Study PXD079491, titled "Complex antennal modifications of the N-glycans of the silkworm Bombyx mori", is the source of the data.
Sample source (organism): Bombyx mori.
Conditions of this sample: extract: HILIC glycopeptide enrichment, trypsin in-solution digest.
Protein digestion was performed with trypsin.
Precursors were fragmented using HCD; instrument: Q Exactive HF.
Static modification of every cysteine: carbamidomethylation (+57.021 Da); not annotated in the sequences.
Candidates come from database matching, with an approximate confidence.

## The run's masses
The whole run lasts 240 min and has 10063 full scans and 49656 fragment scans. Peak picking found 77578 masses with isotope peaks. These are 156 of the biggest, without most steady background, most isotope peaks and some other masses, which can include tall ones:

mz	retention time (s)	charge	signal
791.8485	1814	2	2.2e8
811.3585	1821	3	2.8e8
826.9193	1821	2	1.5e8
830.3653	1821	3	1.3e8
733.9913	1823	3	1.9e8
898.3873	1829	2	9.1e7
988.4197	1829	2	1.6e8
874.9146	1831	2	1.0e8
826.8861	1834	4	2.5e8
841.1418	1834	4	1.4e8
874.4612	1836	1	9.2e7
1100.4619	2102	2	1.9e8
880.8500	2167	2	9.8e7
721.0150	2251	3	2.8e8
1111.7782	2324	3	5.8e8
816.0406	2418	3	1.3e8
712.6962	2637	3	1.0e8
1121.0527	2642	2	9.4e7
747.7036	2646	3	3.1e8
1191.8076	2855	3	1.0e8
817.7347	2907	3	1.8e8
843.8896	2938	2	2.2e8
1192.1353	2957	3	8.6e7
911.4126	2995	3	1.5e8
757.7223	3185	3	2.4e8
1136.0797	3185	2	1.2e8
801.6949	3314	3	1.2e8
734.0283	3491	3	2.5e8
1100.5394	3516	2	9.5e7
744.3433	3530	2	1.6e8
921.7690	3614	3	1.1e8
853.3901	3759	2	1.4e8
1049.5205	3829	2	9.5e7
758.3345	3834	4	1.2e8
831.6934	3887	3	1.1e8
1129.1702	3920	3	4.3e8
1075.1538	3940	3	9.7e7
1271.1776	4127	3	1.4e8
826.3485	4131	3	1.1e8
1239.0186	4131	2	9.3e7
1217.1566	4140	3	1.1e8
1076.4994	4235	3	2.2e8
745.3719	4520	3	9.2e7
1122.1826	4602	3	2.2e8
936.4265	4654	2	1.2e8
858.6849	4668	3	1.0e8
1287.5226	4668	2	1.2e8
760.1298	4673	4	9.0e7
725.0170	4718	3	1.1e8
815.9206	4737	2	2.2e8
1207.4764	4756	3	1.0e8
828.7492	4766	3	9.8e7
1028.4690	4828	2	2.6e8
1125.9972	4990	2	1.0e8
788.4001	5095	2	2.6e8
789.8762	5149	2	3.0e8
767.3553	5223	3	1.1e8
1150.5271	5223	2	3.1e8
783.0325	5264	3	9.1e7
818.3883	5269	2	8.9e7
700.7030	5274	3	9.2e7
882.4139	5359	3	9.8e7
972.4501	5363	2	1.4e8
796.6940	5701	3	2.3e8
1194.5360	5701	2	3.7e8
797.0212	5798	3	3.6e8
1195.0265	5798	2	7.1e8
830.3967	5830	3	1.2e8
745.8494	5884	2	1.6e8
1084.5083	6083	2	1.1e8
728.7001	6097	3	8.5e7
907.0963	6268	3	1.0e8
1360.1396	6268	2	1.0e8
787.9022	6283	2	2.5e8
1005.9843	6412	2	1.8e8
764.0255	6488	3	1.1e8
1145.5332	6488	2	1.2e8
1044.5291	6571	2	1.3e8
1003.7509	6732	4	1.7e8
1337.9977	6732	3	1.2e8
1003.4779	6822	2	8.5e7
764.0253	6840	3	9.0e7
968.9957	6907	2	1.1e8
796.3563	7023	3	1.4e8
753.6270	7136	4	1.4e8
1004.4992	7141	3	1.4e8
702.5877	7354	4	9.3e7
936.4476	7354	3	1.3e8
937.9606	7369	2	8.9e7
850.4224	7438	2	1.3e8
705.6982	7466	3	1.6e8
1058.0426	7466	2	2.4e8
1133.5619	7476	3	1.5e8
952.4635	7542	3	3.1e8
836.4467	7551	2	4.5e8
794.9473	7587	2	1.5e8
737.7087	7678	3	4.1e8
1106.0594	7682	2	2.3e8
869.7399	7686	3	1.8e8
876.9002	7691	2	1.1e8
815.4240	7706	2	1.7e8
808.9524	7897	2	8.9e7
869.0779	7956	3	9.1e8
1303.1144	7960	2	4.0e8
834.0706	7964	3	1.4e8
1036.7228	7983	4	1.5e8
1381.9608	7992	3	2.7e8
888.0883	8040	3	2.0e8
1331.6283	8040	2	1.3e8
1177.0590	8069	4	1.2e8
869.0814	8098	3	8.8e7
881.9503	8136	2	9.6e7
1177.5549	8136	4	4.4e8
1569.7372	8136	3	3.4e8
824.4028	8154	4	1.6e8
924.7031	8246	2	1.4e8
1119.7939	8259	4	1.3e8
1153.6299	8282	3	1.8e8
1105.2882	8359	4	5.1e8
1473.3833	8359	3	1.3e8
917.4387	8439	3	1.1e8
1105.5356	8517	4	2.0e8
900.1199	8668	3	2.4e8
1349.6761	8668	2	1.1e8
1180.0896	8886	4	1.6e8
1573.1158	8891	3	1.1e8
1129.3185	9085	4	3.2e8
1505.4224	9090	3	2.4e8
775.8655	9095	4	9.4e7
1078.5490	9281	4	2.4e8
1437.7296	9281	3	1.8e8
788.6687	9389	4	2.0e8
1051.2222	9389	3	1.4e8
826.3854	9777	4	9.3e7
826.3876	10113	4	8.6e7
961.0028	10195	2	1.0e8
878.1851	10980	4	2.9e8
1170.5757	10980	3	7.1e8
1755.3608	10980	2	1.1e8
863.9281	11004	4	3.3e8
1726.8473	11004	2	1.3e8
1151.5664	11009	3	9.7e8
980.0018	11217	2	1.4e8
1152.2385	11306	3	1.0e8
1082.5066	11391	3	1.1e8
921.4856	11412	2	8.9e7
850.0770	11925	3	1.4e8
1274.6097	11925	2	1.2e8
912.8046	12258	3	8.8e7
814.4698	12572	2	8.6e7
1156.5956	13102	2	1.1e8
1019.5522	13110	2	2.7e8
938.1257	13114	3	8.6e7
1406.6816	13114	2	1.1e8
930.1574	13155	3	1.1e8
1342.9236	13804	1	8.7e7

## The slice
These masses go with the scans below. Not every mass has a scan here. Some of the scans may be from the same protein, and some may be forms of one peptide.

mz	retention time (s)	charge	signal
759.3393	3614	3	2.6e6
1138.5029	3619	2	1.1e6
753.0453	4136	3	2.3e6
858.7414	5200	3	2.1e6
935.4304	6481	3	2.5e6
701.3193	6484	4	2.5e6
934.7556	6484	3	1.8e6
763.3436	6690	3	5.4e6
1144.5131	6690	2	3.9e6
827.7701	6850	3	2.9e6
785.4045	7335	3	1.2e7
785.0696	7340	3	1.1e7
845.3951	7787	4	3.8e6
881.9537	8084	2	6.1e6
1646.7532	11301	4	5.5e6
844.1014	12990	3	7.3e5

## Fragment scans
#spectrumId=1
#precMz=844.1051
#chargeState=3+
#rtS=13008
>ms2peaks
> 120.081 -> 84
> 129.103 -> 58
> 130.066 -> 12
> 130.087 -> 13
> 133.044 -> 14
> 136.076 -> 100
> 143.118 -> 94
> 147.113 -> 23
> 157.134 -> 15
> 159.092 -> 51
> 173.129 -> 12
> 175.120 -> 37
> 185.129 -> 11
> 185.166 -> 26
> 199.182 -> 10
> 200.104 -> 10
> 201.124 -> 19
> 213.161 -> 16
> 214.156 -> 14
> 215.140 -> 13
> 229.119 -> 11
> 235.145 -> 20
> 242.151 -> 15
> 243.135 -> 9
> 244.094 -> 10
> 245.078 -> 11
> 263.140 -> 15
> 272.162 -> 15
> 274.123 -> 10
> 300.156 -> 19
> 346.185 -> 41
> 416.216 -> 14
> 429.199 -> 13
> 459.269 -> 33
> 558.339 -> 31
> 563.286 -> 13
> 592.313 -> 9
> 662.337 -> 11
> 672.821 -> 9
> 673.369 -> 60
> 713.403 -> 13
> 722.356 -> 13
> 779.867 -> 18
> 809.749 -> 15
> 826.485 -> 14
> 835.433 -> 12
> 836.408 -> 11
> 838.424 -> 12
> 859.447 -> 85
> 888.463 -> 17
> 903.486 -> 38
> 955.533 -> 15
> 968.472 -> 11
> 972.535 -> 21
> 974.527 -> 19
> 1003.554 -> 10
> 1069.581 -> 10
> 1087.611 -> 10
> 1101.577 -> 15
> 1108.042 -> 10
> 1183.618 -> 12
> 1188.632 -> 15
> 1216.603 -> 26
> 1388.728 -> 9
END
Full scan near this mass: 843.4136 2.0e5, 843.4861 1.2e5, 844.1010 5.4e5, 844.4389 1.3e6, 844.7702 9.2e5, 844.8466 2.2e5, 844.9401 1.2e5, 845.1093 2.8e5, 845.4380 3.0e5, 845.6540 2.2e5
Proposed sequence: VYVTHLLENNMDELWDVIGNR
Match confidence: probable
Competing matches: -
Source protein: NADPH--cytochrome P450 reductase (bCPR, Q9NKV3)
Peak assignments: 175.12 [y1] | 346.19 [y3] | 459.27 [y4] | 558.34 [y5] | 673.37 [y6] | 859.45 [y7] | 972.54 [y8] | 1101.58 [y9] | 1216.60 [y10] | 263.14 [b2] | 713.40 [b6] | 826.49 [b7] | 955.53 [b8] | 1069.58 [b9] | 1183.62 [b10] | 592.31 [b10 2+] | 779.87 [b13 2+] | 836.41 [b14 2+] | 235.15 [a2] | 838.42 [parent-NH3 3+] | 173.13 [int VT-CO] | 185.17 [int VI-CO] | 201.12 [int VT] | 213.16 [int VI] | 215.14 [int LE-CO] | 243.14 [int LE] | 244.09 [int EN] | 245.08 [int DE] | 136.08 [immonium Y] | 159.09 [immonium W]

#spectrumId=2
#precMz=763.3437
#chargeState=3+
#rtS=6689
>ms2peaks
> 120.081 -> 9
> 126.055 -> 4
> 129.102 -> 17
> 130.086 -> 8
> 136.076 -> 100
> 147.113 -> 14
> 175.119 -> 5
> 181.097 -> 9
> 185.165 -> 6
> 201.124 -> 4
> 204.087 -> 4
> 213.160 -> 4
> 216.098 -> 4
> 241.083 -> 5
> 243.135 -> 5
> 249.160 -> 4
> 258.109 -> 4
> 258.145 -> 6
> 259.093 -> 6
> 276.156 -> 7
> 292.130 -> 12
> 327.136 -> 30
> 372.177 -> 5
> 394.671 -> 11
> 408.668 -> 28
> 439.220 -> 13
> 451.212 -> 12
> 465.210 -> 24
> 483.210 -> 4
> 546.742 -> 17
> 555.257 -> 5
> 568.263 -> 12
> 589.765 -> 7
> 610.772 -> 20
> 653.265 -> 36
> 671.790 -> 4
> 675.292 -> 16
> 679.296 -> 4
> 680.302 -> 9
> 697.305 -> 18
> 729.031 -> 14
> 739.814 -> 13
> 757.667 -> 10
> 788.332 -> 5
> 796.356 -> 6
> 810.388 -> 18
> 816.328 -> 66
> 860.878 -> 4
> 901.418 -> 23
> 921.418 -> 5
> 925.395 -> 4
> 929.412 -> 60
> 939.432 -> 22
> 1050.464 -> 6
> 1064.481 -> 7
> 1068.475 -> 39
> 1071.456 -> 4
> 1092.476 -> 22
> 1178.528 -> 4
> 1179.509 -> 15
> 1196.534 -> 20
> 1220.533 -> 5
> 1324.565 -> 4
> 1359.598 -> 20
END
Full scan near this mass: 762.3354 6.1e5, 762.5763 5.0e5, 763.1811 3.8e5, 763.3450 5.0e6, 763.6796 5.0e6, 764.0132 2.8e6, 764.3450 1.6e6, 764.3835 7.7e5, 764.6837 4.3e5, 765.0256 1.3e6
Proposed sequence: HRDEDYIYQEELEEYEK
Match confidence: confident
Competing matches: -
Source protein: NADPH--cytochrome P450 reductase (bCPR, Q9NKV3)
Peak assignments: 147.11 [y1] | 276.16 [y2] | 439.22 [y3] | 568.26 [y4] | 697.31 [y5] | 810.39 [y6] | 939.43 [y7] | 1068.48 [y8] | 1196.53 [y9] | 1359.60 [y10] | 680.30 [y10 2+] | 653.27 [b5] | 327.14 [b5 2+] | 816.33 [b6] | 408.67 [b6 2+] | 929.41 [b7] | 465.21 [b7 2+] | 1092.48 [b8] | 546.74 [b8 2+] | 1220.53 [b9] | 610.77 [b9 2+] | 675.29 [b10 2+] | 739.81 [b11 2+] | 796.36 [b12 2+] | 860.88 [b13 2+] | 925.40 [b14 2+] | 1071.46 [b16 2+] | 129.10 [y1-H2O] | 130.09 [y1-NH3] | 258.15 [y2-H2O] | 679.30 [y5-H2O] | 921.42 [y7-H2O] | 1050.46 [y8-H2O] | 1178.53 [y9-H2O] | 1179.51 [y9-NH3] | 589.77 [y9-H2O 2+] | 671.79 [y10-NH3 2+] | 788.33 [a6] | 901.42 [a7] | 1064.48 [a8] | 757.67 [parent-NH3 3+] | 241.08 [int EE-H2O] | 243.14 [int EL] | 258.11 [int QE] | 259.09 [int EE] | 292.13 [int YQ] | 372.18 [int EEL] | 136.08 [immonium Y]

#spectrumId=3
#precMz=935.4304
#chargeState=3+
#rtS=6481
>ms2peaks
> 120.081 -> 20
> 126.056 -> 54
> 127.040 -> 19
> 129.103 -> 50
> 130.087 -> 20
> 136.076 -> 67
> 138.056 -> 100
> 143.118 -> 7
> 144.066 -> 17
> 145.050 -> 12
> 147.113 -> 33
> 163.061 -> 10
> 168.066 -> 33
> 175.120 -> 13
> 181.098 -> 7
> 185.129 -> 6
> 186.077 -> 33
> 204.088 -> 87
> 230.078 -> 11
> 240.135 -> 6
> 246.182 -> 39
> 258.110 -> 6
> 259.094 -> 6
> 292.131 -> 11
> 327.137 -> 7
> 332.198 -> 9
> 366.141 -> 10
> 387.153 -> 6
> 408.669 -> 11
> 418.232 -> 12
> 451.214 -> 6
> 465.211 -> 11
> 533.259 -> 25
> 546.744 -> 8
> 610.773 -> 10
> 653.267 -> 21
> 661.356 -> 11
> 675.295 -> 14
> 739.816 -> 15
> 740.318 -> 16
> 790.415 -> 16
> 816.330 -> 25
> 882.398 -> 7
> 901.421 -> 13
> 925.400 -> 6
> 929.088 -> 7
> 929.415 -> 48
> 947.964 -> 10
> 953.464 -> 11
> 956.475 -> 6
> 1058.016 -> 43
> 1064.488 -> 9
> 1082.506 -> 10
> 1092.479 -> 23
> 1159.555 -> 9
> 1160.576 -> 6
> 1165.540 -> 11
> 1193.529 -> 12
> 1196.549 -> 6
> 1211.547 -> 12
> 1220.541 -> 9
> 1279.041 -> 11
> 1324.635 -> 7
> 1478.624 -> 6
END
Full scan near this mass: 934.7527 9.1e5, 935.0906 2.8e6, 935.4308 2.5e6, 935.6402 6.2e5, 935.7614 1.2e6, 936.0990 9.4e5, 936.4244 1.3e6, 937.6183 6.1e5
Proposed sequence: HRDEDYIYQEELEEYEKN(deam)GDVK via the M+2 peak
Match confidence: probable
Competing matches: -
Source protein: NADPH--cytochrome P450 reductase (bCPR, Q9NKV3)
Peak assignments: 147.11 [y1] | 246.18 [y2] | 418.23 [y4] | 533.26 [y5] | 661.36 [y6] | 953.46 [y8] | 1082.51 [y9] | 1211.55 [y10] | 1324.64 [y11] | 653.27 [b5] | 327.14 [b5 2+] | 816.33 [b6] | 408.67 [b6 2+] | 929.42 [b7] | 465.21 [b7 2+] | 1092.48 [b8] | 546.74 [b8 2+] | 1220.54 [b9] | 610.77 [b9 2+] | 675.30 [b10 2+] | 1478.62 [b11] | 739.82 [b11 2+] | 925.40 [b14 2+] | 1279.04 [b20 2+] | 129.10 [y1-H2O] | 130.09 [y1-NH3] | 1064.49 [y9-H2O] | 1193.53 [y10-H2O] | 901.42 [a7] | 929.09 [parent-NH3 3+] | 258.11 [int QE] | 259.09 [int EE] | 292.13 [int YQ] | 387.15 [int QEE] | 136.08 [immonium Y] | 740.32 [b11 2+ isotope]

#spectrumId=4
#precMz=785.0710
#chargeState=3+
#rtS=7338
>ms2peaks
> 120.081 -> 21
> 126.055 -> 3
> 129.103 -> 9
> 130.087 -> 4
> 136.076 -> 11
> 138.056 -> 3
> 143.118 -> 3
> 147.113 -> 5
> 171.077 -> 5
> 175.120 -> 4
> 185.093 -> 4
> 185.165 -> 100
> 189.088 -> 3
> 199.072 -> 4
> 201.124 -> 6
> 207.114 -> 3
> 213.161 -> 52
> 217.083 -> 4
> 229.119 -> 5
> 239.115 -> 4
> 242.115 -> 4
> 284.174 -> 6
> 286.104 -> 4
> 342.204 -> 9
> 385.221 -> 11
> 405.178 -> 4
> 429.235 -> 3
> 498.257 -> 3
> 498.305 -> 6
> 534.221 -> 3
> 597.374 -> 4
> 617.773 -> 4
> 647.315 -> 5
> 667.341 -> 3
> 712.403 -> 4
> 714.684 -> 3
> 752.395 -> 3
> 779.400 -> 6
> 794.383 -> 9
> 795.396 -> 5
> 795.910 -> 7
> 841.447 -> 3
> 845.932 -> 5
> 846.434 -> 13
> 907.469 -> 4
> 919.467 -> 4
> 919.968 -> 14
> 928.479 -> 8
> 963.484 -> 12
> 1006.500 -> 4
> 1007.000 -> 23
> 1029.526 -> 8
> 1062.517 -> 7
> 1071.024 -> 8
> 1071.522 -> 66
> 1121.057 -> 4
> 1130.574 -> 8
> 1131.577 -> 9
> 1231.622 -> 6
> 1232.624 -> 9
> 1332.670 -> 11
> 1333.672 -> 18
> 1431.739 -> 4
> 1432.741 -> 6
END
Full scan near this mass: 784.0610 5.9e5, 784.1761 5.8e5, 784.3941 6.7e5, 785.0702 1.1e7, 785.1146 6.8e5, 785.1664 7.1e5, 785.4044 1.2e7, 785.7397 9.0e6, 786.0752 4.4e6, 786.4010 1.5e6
Proposed sequence: LVESSFTSAVTTTTSEDVITHK
Match confidence: confident
Competing matches: -
Source protein: Microtubule-associated protein futsch (A0A8R2R473)
Peak assignments: 147.11 [y1] | 284.17 [y2] | 385.22 [y3] | 498.31 [y4] | 597.37 [y5] | 712.40 [y6] | 841.45 [y7] | 928.48 [y8] | 1029.53 [y9] | 1130.57 [y10] | 1231.62 [y11] | 1332.67 [y12] | 1431.74 [y13] | 845.93 [y16 2+] | 919.47 [y17 2+] | 1006.50 [y19 2+] | 1071.02 [y20 2+] | 213.16 [b2] | 342.20 [b3] | 429.24 [b4] | 129.10 [y1-H2O] | 130.09 [y1-NH3] | 1062.52 [y20-NH3 2+] | 498.26 [b5-H2O] | 185.17 [a2] | 171.08 [int TS-H2O] | 189.09 [int TS] | 199.07 [int ES-H2O] | 201.12 [int VT] | 217.08 [int ES] | 229.12 [int VE] | 239.12 [int TH] | 120.08 [immonium F] | 1131.58 [y10 isotope] | 1232.62 [y11 isotope] | 1432.74 [y13 isotope]

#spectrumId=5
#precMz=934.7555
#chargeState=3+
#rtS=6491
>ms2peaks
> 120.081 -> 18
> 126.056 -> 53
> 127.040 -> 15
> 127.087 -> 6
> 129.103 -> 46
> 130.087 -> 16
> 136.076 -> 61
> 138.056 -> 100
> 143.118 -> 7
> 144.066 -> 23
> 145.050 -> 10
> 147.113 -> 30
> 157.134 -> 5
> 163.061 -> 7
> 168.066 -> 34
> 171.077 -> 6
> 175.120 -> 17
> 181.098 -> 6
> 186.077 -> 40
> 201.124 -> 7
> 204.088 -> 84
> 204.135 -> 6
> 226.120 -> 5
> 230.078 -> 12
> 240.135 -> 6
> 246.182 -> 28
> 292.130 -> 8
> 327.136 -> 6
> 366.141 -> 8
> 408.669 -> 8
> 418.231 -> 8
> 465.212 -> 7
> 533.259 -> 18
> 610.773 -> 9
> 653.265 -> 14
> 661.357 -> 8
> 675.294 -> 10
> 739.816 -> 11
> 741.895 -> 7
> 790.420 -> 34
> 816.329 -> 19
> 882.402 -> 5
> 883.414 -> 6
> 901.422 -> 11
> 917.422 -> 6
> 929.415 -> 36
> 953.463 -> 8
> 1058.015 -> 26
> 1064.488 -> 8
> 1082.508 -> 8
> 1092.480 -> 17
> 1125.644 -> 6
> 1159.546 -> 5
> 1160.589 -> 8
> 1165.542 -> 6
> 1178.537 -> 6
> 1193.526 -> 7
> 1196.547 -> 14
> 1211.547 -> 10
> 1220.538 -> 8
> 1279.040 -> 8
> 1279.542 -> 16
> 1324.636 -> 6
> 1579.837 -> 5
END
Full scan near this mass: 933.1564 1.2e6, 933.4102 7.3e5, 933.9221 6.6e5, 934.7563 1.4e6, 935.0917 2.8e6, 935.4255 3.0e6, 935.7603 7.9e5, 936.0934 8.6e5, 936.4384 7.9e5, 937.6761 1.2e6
Compared with scan 2, this peptide measures about 514.24 Da heavier. The peaks in common include scan 2's b7, b7 2+, b8, b9, b9 2+, b10 2+, b11 2+ and y1. Moved by the same mass: scan 2's y3 to 953.46 (y8 here), y4 to 1082.51 (y9 here), y5 to 1211.55 (y10 here), y6 to 1324.64 (y11 here).
Proposed sequence: HRDEDYIYQEELEEYEKN(deam)GDVK
Match confidence: confident
Competing matches: -
Source protein: NADPH--cytochrome P450 reductase (bCPR, Q9NKV3)
Peak assignments: 147.11 [y1] | 246.18 [y2] | 418.23 [y4] | 533.26 [y5] | 661.36 [y6] | 953.46 [y8] | 1082.51 [y9] | 1211.55 [y10] | 1324.64 [y11] | 653.27 [b5] | 327.14 [b5 2+] | 816.33 [b6] | 408.67 [b6 2+] | 929.42 [b7] | 465.21 [b7 2+] | 1092.48 [b8] | 1220.54 [b9] | 610.77 [b9 2+] | 675.29 [b10 2+] | 739.82 [b11 2+] | 1279.04 [b20 2+] | 129.10 [y1-H2O] | 130.09 [y1-NH3] | 1064.49 [y9-H2O] | 901.42 [a7] | 136.08 [immonium Y] | 1279.54 [b20 2+ isotope]

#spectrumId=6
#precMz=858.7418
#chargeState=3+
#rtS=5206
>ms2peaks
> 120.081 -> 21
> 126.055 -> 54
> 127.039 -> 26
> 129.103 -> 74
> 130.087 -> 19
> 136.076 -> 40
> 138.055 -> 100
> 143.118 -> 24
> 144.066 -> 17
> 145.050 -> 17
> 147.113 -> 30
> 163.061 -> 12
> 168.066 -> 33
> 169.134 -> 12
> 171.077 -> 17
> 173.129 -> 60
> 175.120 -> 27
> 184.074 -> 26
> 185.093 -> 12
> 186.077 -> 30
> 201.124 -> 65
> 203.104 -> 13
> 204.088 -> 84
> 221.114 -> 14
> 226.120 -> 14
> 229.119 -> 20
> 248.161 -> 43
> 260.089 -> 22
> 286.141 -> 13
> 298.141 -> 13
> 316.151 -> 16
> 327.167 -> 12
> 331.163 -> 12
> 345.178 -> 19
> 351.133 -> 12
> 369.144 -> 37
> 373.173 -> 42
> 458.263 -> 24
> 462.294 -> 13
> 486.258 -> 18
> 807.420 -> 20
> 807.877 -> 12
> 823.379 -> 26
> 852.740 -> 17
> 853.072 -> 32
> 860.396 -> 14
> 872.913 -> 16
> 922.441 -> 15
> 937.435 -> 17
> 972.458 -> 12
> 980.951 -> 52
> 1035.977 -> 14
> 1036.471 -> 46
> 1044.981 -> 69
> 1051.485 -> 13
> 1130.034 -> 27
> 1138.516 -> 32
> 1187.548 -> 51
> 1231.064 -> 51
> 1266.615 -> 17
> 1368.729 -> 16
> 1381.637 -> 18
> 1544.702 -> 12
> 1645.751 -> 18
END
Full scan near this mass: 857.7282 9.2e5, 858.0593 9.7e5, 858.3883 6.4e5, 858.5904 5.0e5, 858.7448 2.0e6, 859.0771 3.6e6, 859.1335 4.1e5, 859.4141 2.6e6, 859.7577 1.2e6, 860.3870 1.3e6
Proposed sequence: ISDGIQSEVTYDKSEDSEETITK
Match confidence: confident
Competing matches: -
Source protein: Microtubule-associated protein futsch (A0A8R2R473)
Peak assignments: 147.11 [y1] | 248.16 [y2] | 462.29 [y4] | 807.42 [y7] | 922.44 [y8] | 1051.49 [y9] | 1138.52 [y10] | 1266.62 [y11] | 1381.64 [y12] | 1544.70 [y13] | 1645.75 [y14] | 823.38 [y14 2+] | 872.91 [y15 2+] | 937.44 [y16 2+] | 980.95 [y17 2+] | 1044.98 [y18 2+] | 1130.03 [y20 2+] | 1187.55 [y21 2+] | 1231.06 [y22 2+] | 201.12 [b2] | 316.15 [b3] | 373.17 [b4] | 486.26 [b5] | 129.10 [y1-H2O] | 130.09 [y1-NH3] | 1035.98 [y18-H2O 2+] | 1036.47 [y18-NH3 2+] | 298.14 [b3-H2O] | 173.13 [a2] | 345.18 [a4] | 458.26 [a5] | 852.74 [parent-H2O 3+] | 853.07 [parent-NH3 3+] | 229.12 [int EV] | 260.09 [int SDG] | 286.14 [int DGI] | 331.16 [int DKS] | 136.08 [immonium Y]

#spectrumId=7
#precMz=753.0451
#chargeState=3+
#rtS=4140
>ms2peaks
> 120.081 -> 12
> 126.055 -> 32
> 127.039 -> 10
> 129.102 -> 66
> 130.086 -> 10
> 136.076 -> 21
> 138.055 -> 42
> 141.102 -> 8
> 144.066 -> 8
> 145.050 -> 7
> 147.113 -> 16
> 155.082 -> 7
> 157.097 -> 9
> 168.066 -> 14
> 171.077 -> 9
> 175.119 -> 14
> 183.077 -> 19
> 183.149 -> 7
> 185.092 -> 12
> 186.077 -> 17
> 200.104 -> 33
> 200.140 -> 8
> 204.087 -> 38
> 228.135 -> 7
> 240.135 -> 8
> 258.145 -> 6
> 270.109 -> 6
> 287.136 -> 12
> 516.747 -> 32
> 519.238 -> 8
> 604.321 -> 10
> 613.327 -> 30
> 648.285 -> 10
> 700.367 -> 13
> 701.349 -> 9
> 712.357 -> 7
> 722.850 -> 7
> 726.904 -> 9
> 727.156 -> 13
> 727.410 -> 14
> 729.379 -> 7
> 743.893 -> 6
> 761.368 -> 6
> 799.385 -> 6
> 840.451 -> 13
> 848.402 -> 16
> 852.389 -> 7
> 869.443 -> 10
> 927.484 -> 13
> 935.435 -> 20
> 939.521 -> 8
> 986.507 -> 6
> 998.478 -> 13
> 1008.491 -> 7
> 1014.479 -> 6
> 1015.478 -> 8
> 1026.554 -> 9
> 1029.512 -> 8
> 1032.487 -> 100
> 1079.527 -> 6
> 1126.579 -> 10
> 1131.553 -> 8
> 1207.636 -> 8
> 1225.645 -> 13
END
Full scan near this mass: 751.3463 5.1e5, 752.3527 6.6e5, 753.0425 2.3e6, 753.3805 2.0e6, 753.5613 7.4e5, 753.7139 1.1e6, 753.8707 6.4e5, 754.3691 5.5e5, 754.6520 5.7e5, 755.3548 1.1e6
Proposed sequence: AQSPIKEDEKVPSSIEENEK
Match confidence: confident
Competing matches: -
Source protein: Microtubule-associated protein futsch (A0A8R2R473)
Peak assignments: 147.11 [y1] | 519.24 [y4] | 648.29 [y5] | 761.37 [y6] | 848.40 [y7] | 935.44 [y8] | 1032.49 [y9] | 516.75 [y9 2+] | 1131.55 [y10] | 1029.51 [y18 2+] | 200.10 [b2] | 287.14 [b3] | 869.44 [b8] | 998.48 [b9] | 1126.58 [b10] | 1225.65 [b11] | 613.33 [b11 2+] | 129.10 [y1-H2O] | 130.09 [y1-NH3] | 258.15 [y2-H2O] | 1014.48 [y9-H2O] | 183.08 [b2-NH3] | 270.11 [b3-NH3] | 1207.64 [b11-H2O] | 604.32 [b11-H2O 2+] | 157.10 [int SP-CO] | 185.09 [int SP] | 712.36 [int PIKEDE] | 1015.48 [y9-H2O isotope]

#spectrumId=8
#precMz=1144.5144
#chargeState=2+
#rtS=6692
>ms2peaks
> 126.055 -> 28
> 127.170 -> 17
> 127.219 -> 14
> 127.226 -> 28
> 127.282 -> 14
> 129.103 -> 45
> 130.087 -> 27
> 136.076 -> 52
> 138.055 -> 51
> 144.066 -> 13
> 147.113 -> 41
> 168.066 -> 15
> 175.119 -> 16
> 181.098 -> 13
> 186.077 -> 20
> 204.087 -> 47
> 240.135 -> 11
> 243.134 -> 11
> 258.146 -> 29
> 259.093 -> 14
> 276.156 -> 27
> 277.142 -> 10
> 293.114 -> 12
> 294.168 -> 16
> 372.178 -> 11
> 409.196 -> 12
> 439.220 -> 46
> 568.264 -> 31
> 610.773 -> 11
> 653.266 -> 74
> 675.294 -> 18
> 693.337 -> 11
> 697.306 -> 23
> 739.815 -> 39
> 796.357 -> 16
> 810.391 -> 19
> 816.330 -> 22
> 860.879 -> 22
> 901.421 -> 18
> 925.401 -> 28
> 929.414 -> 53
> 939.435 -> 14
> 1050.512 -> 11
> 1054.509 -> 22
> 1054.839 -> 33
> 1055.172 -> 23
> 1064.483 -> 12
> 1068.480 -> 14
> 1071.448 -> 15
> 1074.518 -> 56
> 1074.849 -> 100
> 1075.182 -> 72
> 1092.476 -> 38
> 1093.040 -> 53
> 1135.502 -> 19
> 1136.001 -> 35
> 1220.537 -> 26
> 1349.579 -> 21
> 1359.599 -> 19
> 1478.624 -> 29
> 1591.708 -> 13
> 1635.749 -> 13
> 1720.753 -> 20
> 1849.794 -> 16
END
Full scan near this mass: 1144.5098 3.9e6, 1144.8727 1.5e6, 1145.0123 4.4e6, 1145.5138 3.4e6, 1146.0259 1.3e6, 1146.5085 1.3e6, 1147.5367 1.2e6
The same neutral mass as scan 2, in a different charge state and at about the same time. Shared peaks include that scan's y2, y3, y4, y5, y6, y7, y8 and y10.
Proposed sequence: HRDEDYIYQEELEEYEK
Match confidence: confident
Competing matches: -
Source protein: NADPH--cytochrome P450 reductase (bCPR, Q9NKV3)
Peak assignments: 147.11 [y1] | 276.16 [y2] | 439.22 [y3] | 568.26 [y4] | 697.31 [y5] | 810.39 [y6] | 939.44 [y7] | 1068.48 [y8] | 1359.60 [y10] | 1635.75 [y12] | 294.17 [b2] | 409.20 [b3] | 653.27 [b5] | 816.33 [b6] | 929.41 [b7] | 1092.48 [b8] | 1220.54 [b9] | 610.77 [b9 2+] | 1349.58 [b10] | 675.29 [b10 2+] | 1478.62 [b11] | 739.82 [b11 2+] | 1591.71 [b12] | 796.36 [b12 2+] | 1720.75 [b13] | 860.88 [b13 2+] | 1849.79 [b14] | 925.40 [b14 2+] | 1071.45 [b16 2+] | 129.10 [y1-H2O] | 130.09 [y1-NH3] | 258.15 [y2-H2O] | 277.14 [b2-NH3] | 901.42 [a7] | 1064.48 [a8] | 1135.50 [parent-H2O 2+] | 1136.00 [parent-NH3 2+] | 243.13 [int EL] | 259.09 [int EE] | 293.11 [int EY] | 372.18 [int EEL] | 136.08 [immonium Y]

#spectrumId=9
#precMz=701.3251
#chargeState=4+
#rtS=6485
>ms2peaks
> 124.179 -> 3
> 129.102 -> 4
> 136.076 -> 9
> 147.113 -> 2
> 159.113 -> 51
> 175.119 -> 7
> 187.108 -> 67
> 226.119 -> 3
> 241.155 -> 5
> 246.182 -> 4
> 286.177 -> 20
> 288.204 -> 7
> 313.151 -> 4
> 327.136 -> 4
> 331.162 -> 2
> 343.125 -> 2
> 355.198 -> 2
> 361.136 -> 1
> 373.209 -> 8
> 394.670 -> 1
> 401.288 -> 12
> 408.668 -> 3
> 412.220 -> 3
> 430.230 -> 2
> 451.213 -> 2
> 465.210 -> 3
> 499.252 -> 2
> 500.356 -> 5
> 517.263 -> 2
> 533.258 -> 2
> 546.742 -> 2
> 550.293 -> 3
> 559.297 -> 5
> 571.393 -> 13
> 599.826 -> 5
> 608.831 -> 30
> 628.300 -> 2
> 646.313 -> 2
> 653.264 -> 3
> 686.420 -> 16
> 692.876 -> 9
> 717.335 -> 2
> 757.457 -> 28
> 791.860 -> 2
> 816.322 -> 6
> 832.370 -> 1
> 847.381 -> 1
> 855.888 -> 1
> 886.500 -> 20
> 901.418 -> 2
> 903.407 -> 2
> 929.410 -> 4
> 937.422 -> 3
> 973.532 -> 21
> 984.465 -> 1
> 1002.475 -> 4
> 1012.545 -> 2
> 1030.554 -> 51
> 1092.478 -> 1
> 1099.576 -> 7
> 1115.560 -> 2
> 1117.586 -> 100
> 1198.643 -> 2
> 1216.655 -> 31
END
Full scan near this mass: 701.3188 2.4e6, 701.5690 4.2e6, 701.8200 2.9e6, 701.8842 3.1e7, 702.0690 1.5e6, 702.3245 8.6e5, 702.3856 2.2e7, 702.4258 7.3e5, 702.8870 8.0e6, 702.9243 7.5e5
Same neutral mass as scan 5, at another charge and at about the same time. Shared peaks include scan 5's b6, b6 2+, b7, b7 2+, b8, y1, y2 and y5.
Proposed sequence: HRDEDYIYQEELEEYEKN(deam)GDVK
Match confidence: probable
Competing matches: -
Source protein: NADPH--cytochrome P450 reductase (bCPR, Q9NKV3)
Peak assignments: 147.11 [y1] | 246.18 [y2] | 533.26 [y5] | 791.86 [y13 2+] | 855.89 [y14 2+] | 937.42 [y15 2+] | 717.34 [y17 3+] | 653.26 [b5] | 327.14 [b5 2+] | 816.32 [b6] | 408.67 [b6 2+] | 929.41 [b7] | 465.21 [b7 2+] | 1092.48 [b8] | 546.74 [b8 2+] | 129.10 [y1-H2O] | 847.38 [y14-NH3 2+] | 901.42 [a7] | 136.08 [immonium Y]

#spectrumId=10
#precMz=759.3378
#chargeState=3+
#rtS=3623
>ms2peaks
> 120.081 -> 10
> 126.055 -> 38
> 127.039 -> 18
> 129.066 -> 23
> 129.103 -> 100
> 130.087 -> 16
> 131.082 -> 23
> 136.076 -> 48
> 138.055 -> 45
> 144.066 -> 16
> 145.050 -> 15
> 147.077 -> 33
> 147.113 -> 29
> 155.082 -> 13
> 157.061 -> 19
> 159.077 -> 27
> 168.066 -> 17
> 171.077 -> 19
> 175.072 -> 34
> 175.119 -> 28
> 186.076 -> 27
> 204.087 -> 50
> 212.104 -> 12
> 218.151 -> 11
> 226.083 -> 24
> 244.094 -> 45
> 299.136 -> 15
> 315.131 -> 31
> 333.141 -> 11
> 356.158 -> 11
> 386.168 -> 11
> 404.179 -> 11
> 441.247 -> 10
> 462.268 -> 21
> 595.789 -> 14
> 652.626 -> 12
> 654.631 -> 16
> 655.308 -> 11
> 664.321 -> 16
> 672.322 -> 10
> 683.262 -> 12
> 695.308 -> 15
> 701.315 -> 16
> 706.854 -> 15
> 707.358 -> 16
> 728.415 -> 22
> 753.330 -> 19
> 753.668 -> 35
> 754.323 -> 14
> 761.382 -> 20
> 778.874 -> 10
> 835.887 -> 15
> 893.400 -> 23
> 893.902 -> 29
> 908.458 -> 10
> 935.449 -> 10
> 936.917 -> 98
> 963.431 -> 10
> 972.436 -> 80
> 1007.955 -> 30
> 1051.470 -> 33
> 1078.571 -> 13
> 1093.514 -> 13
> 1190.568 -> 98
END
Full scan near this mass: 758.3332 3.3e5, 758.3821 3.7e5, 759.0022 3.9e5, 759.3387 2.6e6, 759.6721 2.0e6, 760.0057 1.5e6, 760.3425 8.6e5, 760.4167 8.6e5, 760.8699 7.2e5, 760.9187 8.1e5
Proposed sequence: SSSAASDDLDHPGTSSPSDISSR
Match confidence: confident
Competing matches: -
Source protein: Microtubule-associated protein futsch (A0A8R2R473)
Peak assignments: 175.12 [y1] | 462.27 [y4] | 761.38 [y7] | 935.45 [y9] | 1093.51 [y11] | 1190.57 [y12] | 595.79 [y12 2+] | 835.89 [y16 2+] | 893.40 [y17 2+] | 936.92 [y18 2+] | 972.44 [y19 2+] | 1007.96 [y20 2+] | 1051.47 [y21 2+] | 701.32 [y21 3+] | 175.07 [b2] | 333.14 [b4] | 404.18 [b5] | 655.31 [y13-H2O 2+] | 963.43 [y19-H2O 2+] | 157.06 [b2-H2O] | 244.09 [b3-H2O] | 315.13 [b4-H2O] | 386.17 [b5-H2O] | 147.08 [a2] | 753.33 [parent-H2O 3+] | 753.67 [parent-NH3 3+] | 131.08 [int SA-CO] | 155.08 [int PG] | 159.08 [int SA] | 893.90 [y17 2+ isotope]

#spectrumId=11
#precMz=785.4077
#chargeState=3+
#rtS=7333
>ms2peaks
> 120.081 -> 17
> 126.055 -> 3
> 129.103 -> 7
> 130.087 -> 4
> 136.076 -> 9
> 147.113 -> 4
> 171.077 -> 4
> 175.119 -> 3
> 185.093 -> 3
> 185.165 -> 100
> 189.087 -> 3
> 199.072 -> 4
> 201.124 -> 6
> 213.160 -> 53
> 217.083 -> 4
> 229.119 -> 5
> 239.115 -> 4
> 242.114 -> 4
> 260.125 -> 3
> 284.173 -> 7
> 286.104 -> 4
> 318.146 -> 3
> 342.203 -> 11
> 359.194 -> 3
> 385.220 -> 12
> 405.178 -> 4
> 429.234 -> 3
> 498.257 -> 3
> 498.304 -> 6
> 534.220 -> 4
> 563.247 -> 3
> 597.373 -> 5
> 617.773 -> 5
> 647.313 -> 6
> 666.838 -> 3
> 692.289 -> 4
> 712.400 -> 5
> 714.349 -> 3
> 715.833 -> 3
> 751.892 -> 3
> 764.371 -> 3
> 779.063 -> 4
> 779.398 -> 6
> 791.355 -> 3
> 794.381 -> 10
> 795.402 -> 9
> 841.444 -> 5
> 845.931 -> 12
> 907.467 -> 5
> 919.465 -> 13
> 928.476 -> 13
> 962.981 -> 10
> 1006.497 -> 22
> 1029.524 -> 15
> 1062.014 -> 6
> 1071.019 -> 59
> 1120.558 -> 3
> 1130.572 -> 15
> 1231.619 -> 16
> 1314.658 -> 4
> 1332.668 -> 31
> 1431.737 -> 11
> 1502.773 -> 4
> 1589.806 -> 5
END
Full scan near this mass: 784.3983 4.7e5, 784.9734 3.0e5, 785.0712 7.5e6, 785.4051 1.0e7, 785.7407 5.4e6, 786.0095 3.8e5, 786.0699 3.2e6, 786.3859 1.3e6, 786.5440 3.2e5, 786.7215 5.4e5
Proposed sequence: LVESSFTSAVTTTTSEDVITHK via the M+1 peak
Match confidence: confident
Competing matches: -
Source protein: Microtubule-associated protein futsch (A0A8R2R473)
Peak assignments: 147.11 [y1] | 284.17 [y2] | 385.22 [y3] | 498.30 [y4] | 597.37 [y5] | 712.40 [y6] | 841.44 [y7] | 928.48 [y8] | 1029.52 [y9] | 1130.57 [y10] | 1231.62 [y11] | 1332.67 [y12] | 666.84 [y12 2+] | 1431.74 [y13] | 1502.77 [y14] | 751.89 [y14 2+] | 1589.81 [y15] | 795.40 [y15 2+] | 845.93 [y16 2+] | 919.47 [y17 2+] | 962.98 [y18 2+] | 1006.50 [y19 2+] | 1071.02 [y20 2+] | 714.35 [y20 3+] | 1120.56 [y21 2+] | 213.16 [b2] | 342.20 [b3] | 429.23 [b4] | 129.10 [y1-H2O] | 130.09 [y1-NH3] | 1314.66 [y12-H2O] | 1062.01 [y20-H2O 2+] | 498.26 [b5-H2O] | 185.17 [a2] | 779.06 [parent-H2O 3+] | 779.40 [parent-NH3 3+] | 171.08 [int TS-H2O] | 189.09 [int TS] | 199.07 [int ES-H2O] | 201.12 [int VT] | 217.08 [int ES] | 229.12 [int VE] | 239.12 [int TH] | 242.11 [int TSA-H2O] | 260.13 [int TSA] | 359.19 [int TSAV] | 120.08 [immonium F]

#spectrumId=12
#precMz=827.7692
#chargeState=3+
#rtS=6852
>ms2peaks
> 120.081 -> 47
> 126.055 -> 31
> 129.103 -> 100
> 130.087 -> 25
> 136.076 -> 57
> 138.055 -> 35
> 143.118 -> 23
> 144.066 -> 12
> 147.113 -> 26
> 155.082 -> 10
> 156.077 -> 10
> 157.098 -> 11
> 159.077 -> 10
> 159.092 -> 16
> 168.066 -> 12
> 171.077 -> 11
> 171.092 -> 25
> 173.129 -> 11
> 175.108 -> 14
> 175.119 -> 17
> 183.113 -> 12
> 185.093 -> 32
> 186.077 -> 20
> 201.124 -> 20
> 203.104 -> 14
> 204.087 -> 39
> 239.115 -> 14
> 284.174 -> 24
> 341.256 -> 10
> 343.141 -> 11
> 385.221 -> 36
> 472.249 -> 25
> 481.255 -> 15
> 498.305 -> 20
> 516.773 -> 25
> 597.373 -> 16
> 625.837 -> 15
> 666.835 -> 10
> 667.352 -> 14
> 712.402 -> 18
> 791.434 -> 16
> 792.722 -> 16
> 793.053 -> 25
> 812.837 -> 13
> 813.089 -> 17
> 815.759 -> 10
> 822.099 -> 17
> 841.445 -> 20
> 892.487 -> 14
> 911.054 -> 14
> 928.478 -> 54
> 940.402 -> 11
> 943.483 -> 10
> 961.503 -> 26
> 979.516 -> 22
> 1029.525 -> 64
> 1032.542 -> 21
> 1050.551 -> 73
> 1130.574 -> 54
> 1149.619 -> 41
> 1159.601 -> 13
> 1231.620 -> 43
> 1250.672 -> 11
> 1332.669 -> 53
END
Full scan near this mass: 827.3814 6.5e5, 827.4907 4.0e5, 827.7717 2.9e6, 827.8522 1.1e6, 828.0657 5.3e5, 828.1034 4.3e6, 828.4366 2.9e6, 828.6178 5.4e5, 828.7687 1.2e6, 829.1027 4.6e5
Compared with scan 4, the neutral mass is about 128.09 Da heavier. Recurring here: that scan's y5, y6, y7, y8, y9, y10, y11 and y12. Shifted by that mass: that scan's b2 to 341.26 (b3 here).
Proposed sequence: KLVESSFTSAVTTTTSEDVITHK
Match confidence: confident
Competing matches: -
Source protein: Microtubule-associated protein futsch (A0A8R2R473)
Peak assignments: 147.11 [y1] | 284.17 [y2] | 385.22 [y3] | 498.31 [y4] | 597.37 [y5] | 712.40 [y6] | 841.45 [y7] | 928.48 [y8] | 1029.53 [y9] | 1130.57 [y10] | 1231.62 [y11] | 1332.67 [y12] | 666.84 [y12 2+] | 341.26 [b3] | 791.43 [b7] | 892.49 [b8] | 979.52 [b9] | 1050.55 [b10] | 1149.62 [b11] | 1250.67 [b12] | 625.84 [b12 2+] | 129.10 [y1-H2O] | 130.09 [y1-NH3] | 961.50 [b9-H2O] | 481.26 [b9-H2O 2+] | 1032.54 [b10-H2O] | 516.77 [b10-H2O 2+] | 667.35 [b13-H2O 2+] | 159.08 [int SA] | 173.13 [int VT-CO] | 175.11 [int TT-CO] | 183.11 [int VT-H2O] | 185.09 [int TT-H2O] | 201.12 [int VT] | 203.10 [int TT] | 239.12 [int TH] | 120.08 [immonium F]

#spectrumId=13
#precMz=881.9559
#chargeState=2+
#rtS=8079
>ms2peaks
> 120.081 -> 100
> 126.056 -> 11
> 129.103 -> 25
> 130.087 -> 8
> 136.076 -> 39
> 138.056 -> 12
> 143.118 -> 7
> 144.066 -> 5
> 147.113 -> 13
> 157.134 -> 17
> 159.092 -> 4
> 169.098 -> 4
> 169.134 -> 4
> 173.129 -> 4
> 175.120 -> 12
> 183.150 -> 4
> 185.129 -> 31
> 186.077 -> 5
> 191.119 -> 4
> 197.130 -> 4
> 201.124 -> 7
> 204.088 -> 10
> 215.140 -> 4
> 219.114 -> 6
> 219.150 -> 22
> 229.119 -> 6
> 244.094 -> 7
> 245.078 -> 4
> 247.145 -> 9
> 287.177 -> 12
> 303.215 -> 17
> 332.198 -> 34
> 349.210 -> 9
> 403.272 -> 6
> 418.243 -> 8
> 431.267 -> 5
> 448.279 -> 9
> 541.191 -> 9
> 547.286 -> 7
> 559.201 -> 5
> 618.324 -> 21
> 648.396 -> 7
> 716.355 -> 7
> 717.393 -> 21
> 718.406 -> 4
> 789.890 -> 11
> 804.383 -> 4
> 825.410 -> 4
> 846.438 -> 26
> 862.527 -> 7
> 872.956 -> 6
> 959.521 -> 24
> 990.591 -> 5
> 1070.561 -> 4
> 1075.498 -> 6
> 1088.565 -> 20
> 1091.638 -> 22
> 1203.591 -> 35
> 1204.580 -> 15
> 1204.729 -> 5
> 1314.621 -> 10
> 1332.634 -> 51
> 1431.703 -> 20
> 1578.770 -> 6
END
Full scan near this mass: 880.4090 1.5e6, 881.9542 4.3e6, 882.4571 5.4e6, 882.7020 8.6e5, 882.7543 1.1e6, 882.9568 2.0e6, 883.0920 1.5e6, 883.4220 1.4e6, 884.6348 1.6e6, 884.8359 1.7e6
Proposed sequence: EGENEITQTITVVTTK
Match confidence: probable
Competing matches: -
Source protein: Microtubule-associated protein futsch (A0A8R2R473)
Peak assignments: 147.11 [y1] | 349.21 [y3] | 448.28 [y4] | 648.40 [y6] | 862.53 [y8] | 990.59 [y9] | 1091.64 [y10] | 1204.73 [y11] | 559.20 [b5] | 129.10 [y1-H2O] | 130.09 [y1-NH3] | 541.19 [b5-H2O] | 872.96 [parent-H2O 2+]

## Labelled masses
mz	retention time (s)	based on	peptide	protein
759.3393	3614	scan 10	SSSAASDDLDHPGTSSPSDISSR	Microtubule-associated protein futsch (A0A8R2R473)
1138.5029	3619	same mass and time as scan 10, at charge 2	SSSAASDDLDHPGTSSPSDISSR	Microtubule-associated protein futsch (A0A8R2R473)
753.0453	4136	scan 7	AQSPIKEDEKVPSSIEENEK	Microtubule-associated protein futsch (A0A8R2R473)
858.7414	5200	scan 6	ISDGIQSEVTYDKSEDSEETITK	Microtubule-associated protein futsch (A0A8R2R473)
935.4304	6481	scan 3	HRDEDYIYQEELEEYEKN(deam)GDVK via the M+2 peak	bCPR
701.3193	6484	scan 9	HRDEDYIYQEELEEYEKN(deam)GDVK	bCPR
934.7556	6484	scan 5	HRDEDYIYQEELEEYEKN(deam)GDVK	bCPR
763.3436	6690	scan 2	HRDEDYIYQEELEEYEK	bCPR
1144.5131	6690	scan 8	HRDEDYIYQEELEEYEK	bCPR
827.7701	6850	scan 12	KLVESSFTSAVTTTTSEDVITHK	Microtubule-associated protein futsch (A0A8R2R473)
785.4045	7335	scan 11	LVESSFTSAVTTTTSEDVITHK via the M+1 peak	Microtubule-associated protein futsch (A0A8R2R473)
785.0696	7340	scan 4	LVESSFTSAVTTTTSEDVITHK	Microtubule-associated protein futsch (A0A8R2R473)
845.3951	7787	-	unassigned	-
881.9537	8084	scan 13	EGENEITQTITVVTTK	Microtubule-associated protein futsch (A0A8R2R473)
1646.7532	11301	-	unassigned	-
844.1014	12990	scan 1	VYVTHLLENNMDELWDVIGNR	bCPR

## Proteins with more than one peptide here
- Scans 1, 2, 3, 5, 8 and 9: 3 peptides of NADPH--cytochrome P450 reductase (bCPR, Q9NKV3). These scans cover residues 578-599 and 612-632 of its 687 residues.
- Scans 4, 6, 7, 10, 11, 12 and 13: 6 peptides of Microtubule-associated protein futsch (A0A8R2R473). These scans cover residues 2418-2440, 2769-2788, 10073-10095, 11695-11710 and 11777-11799 of its 12191 residues.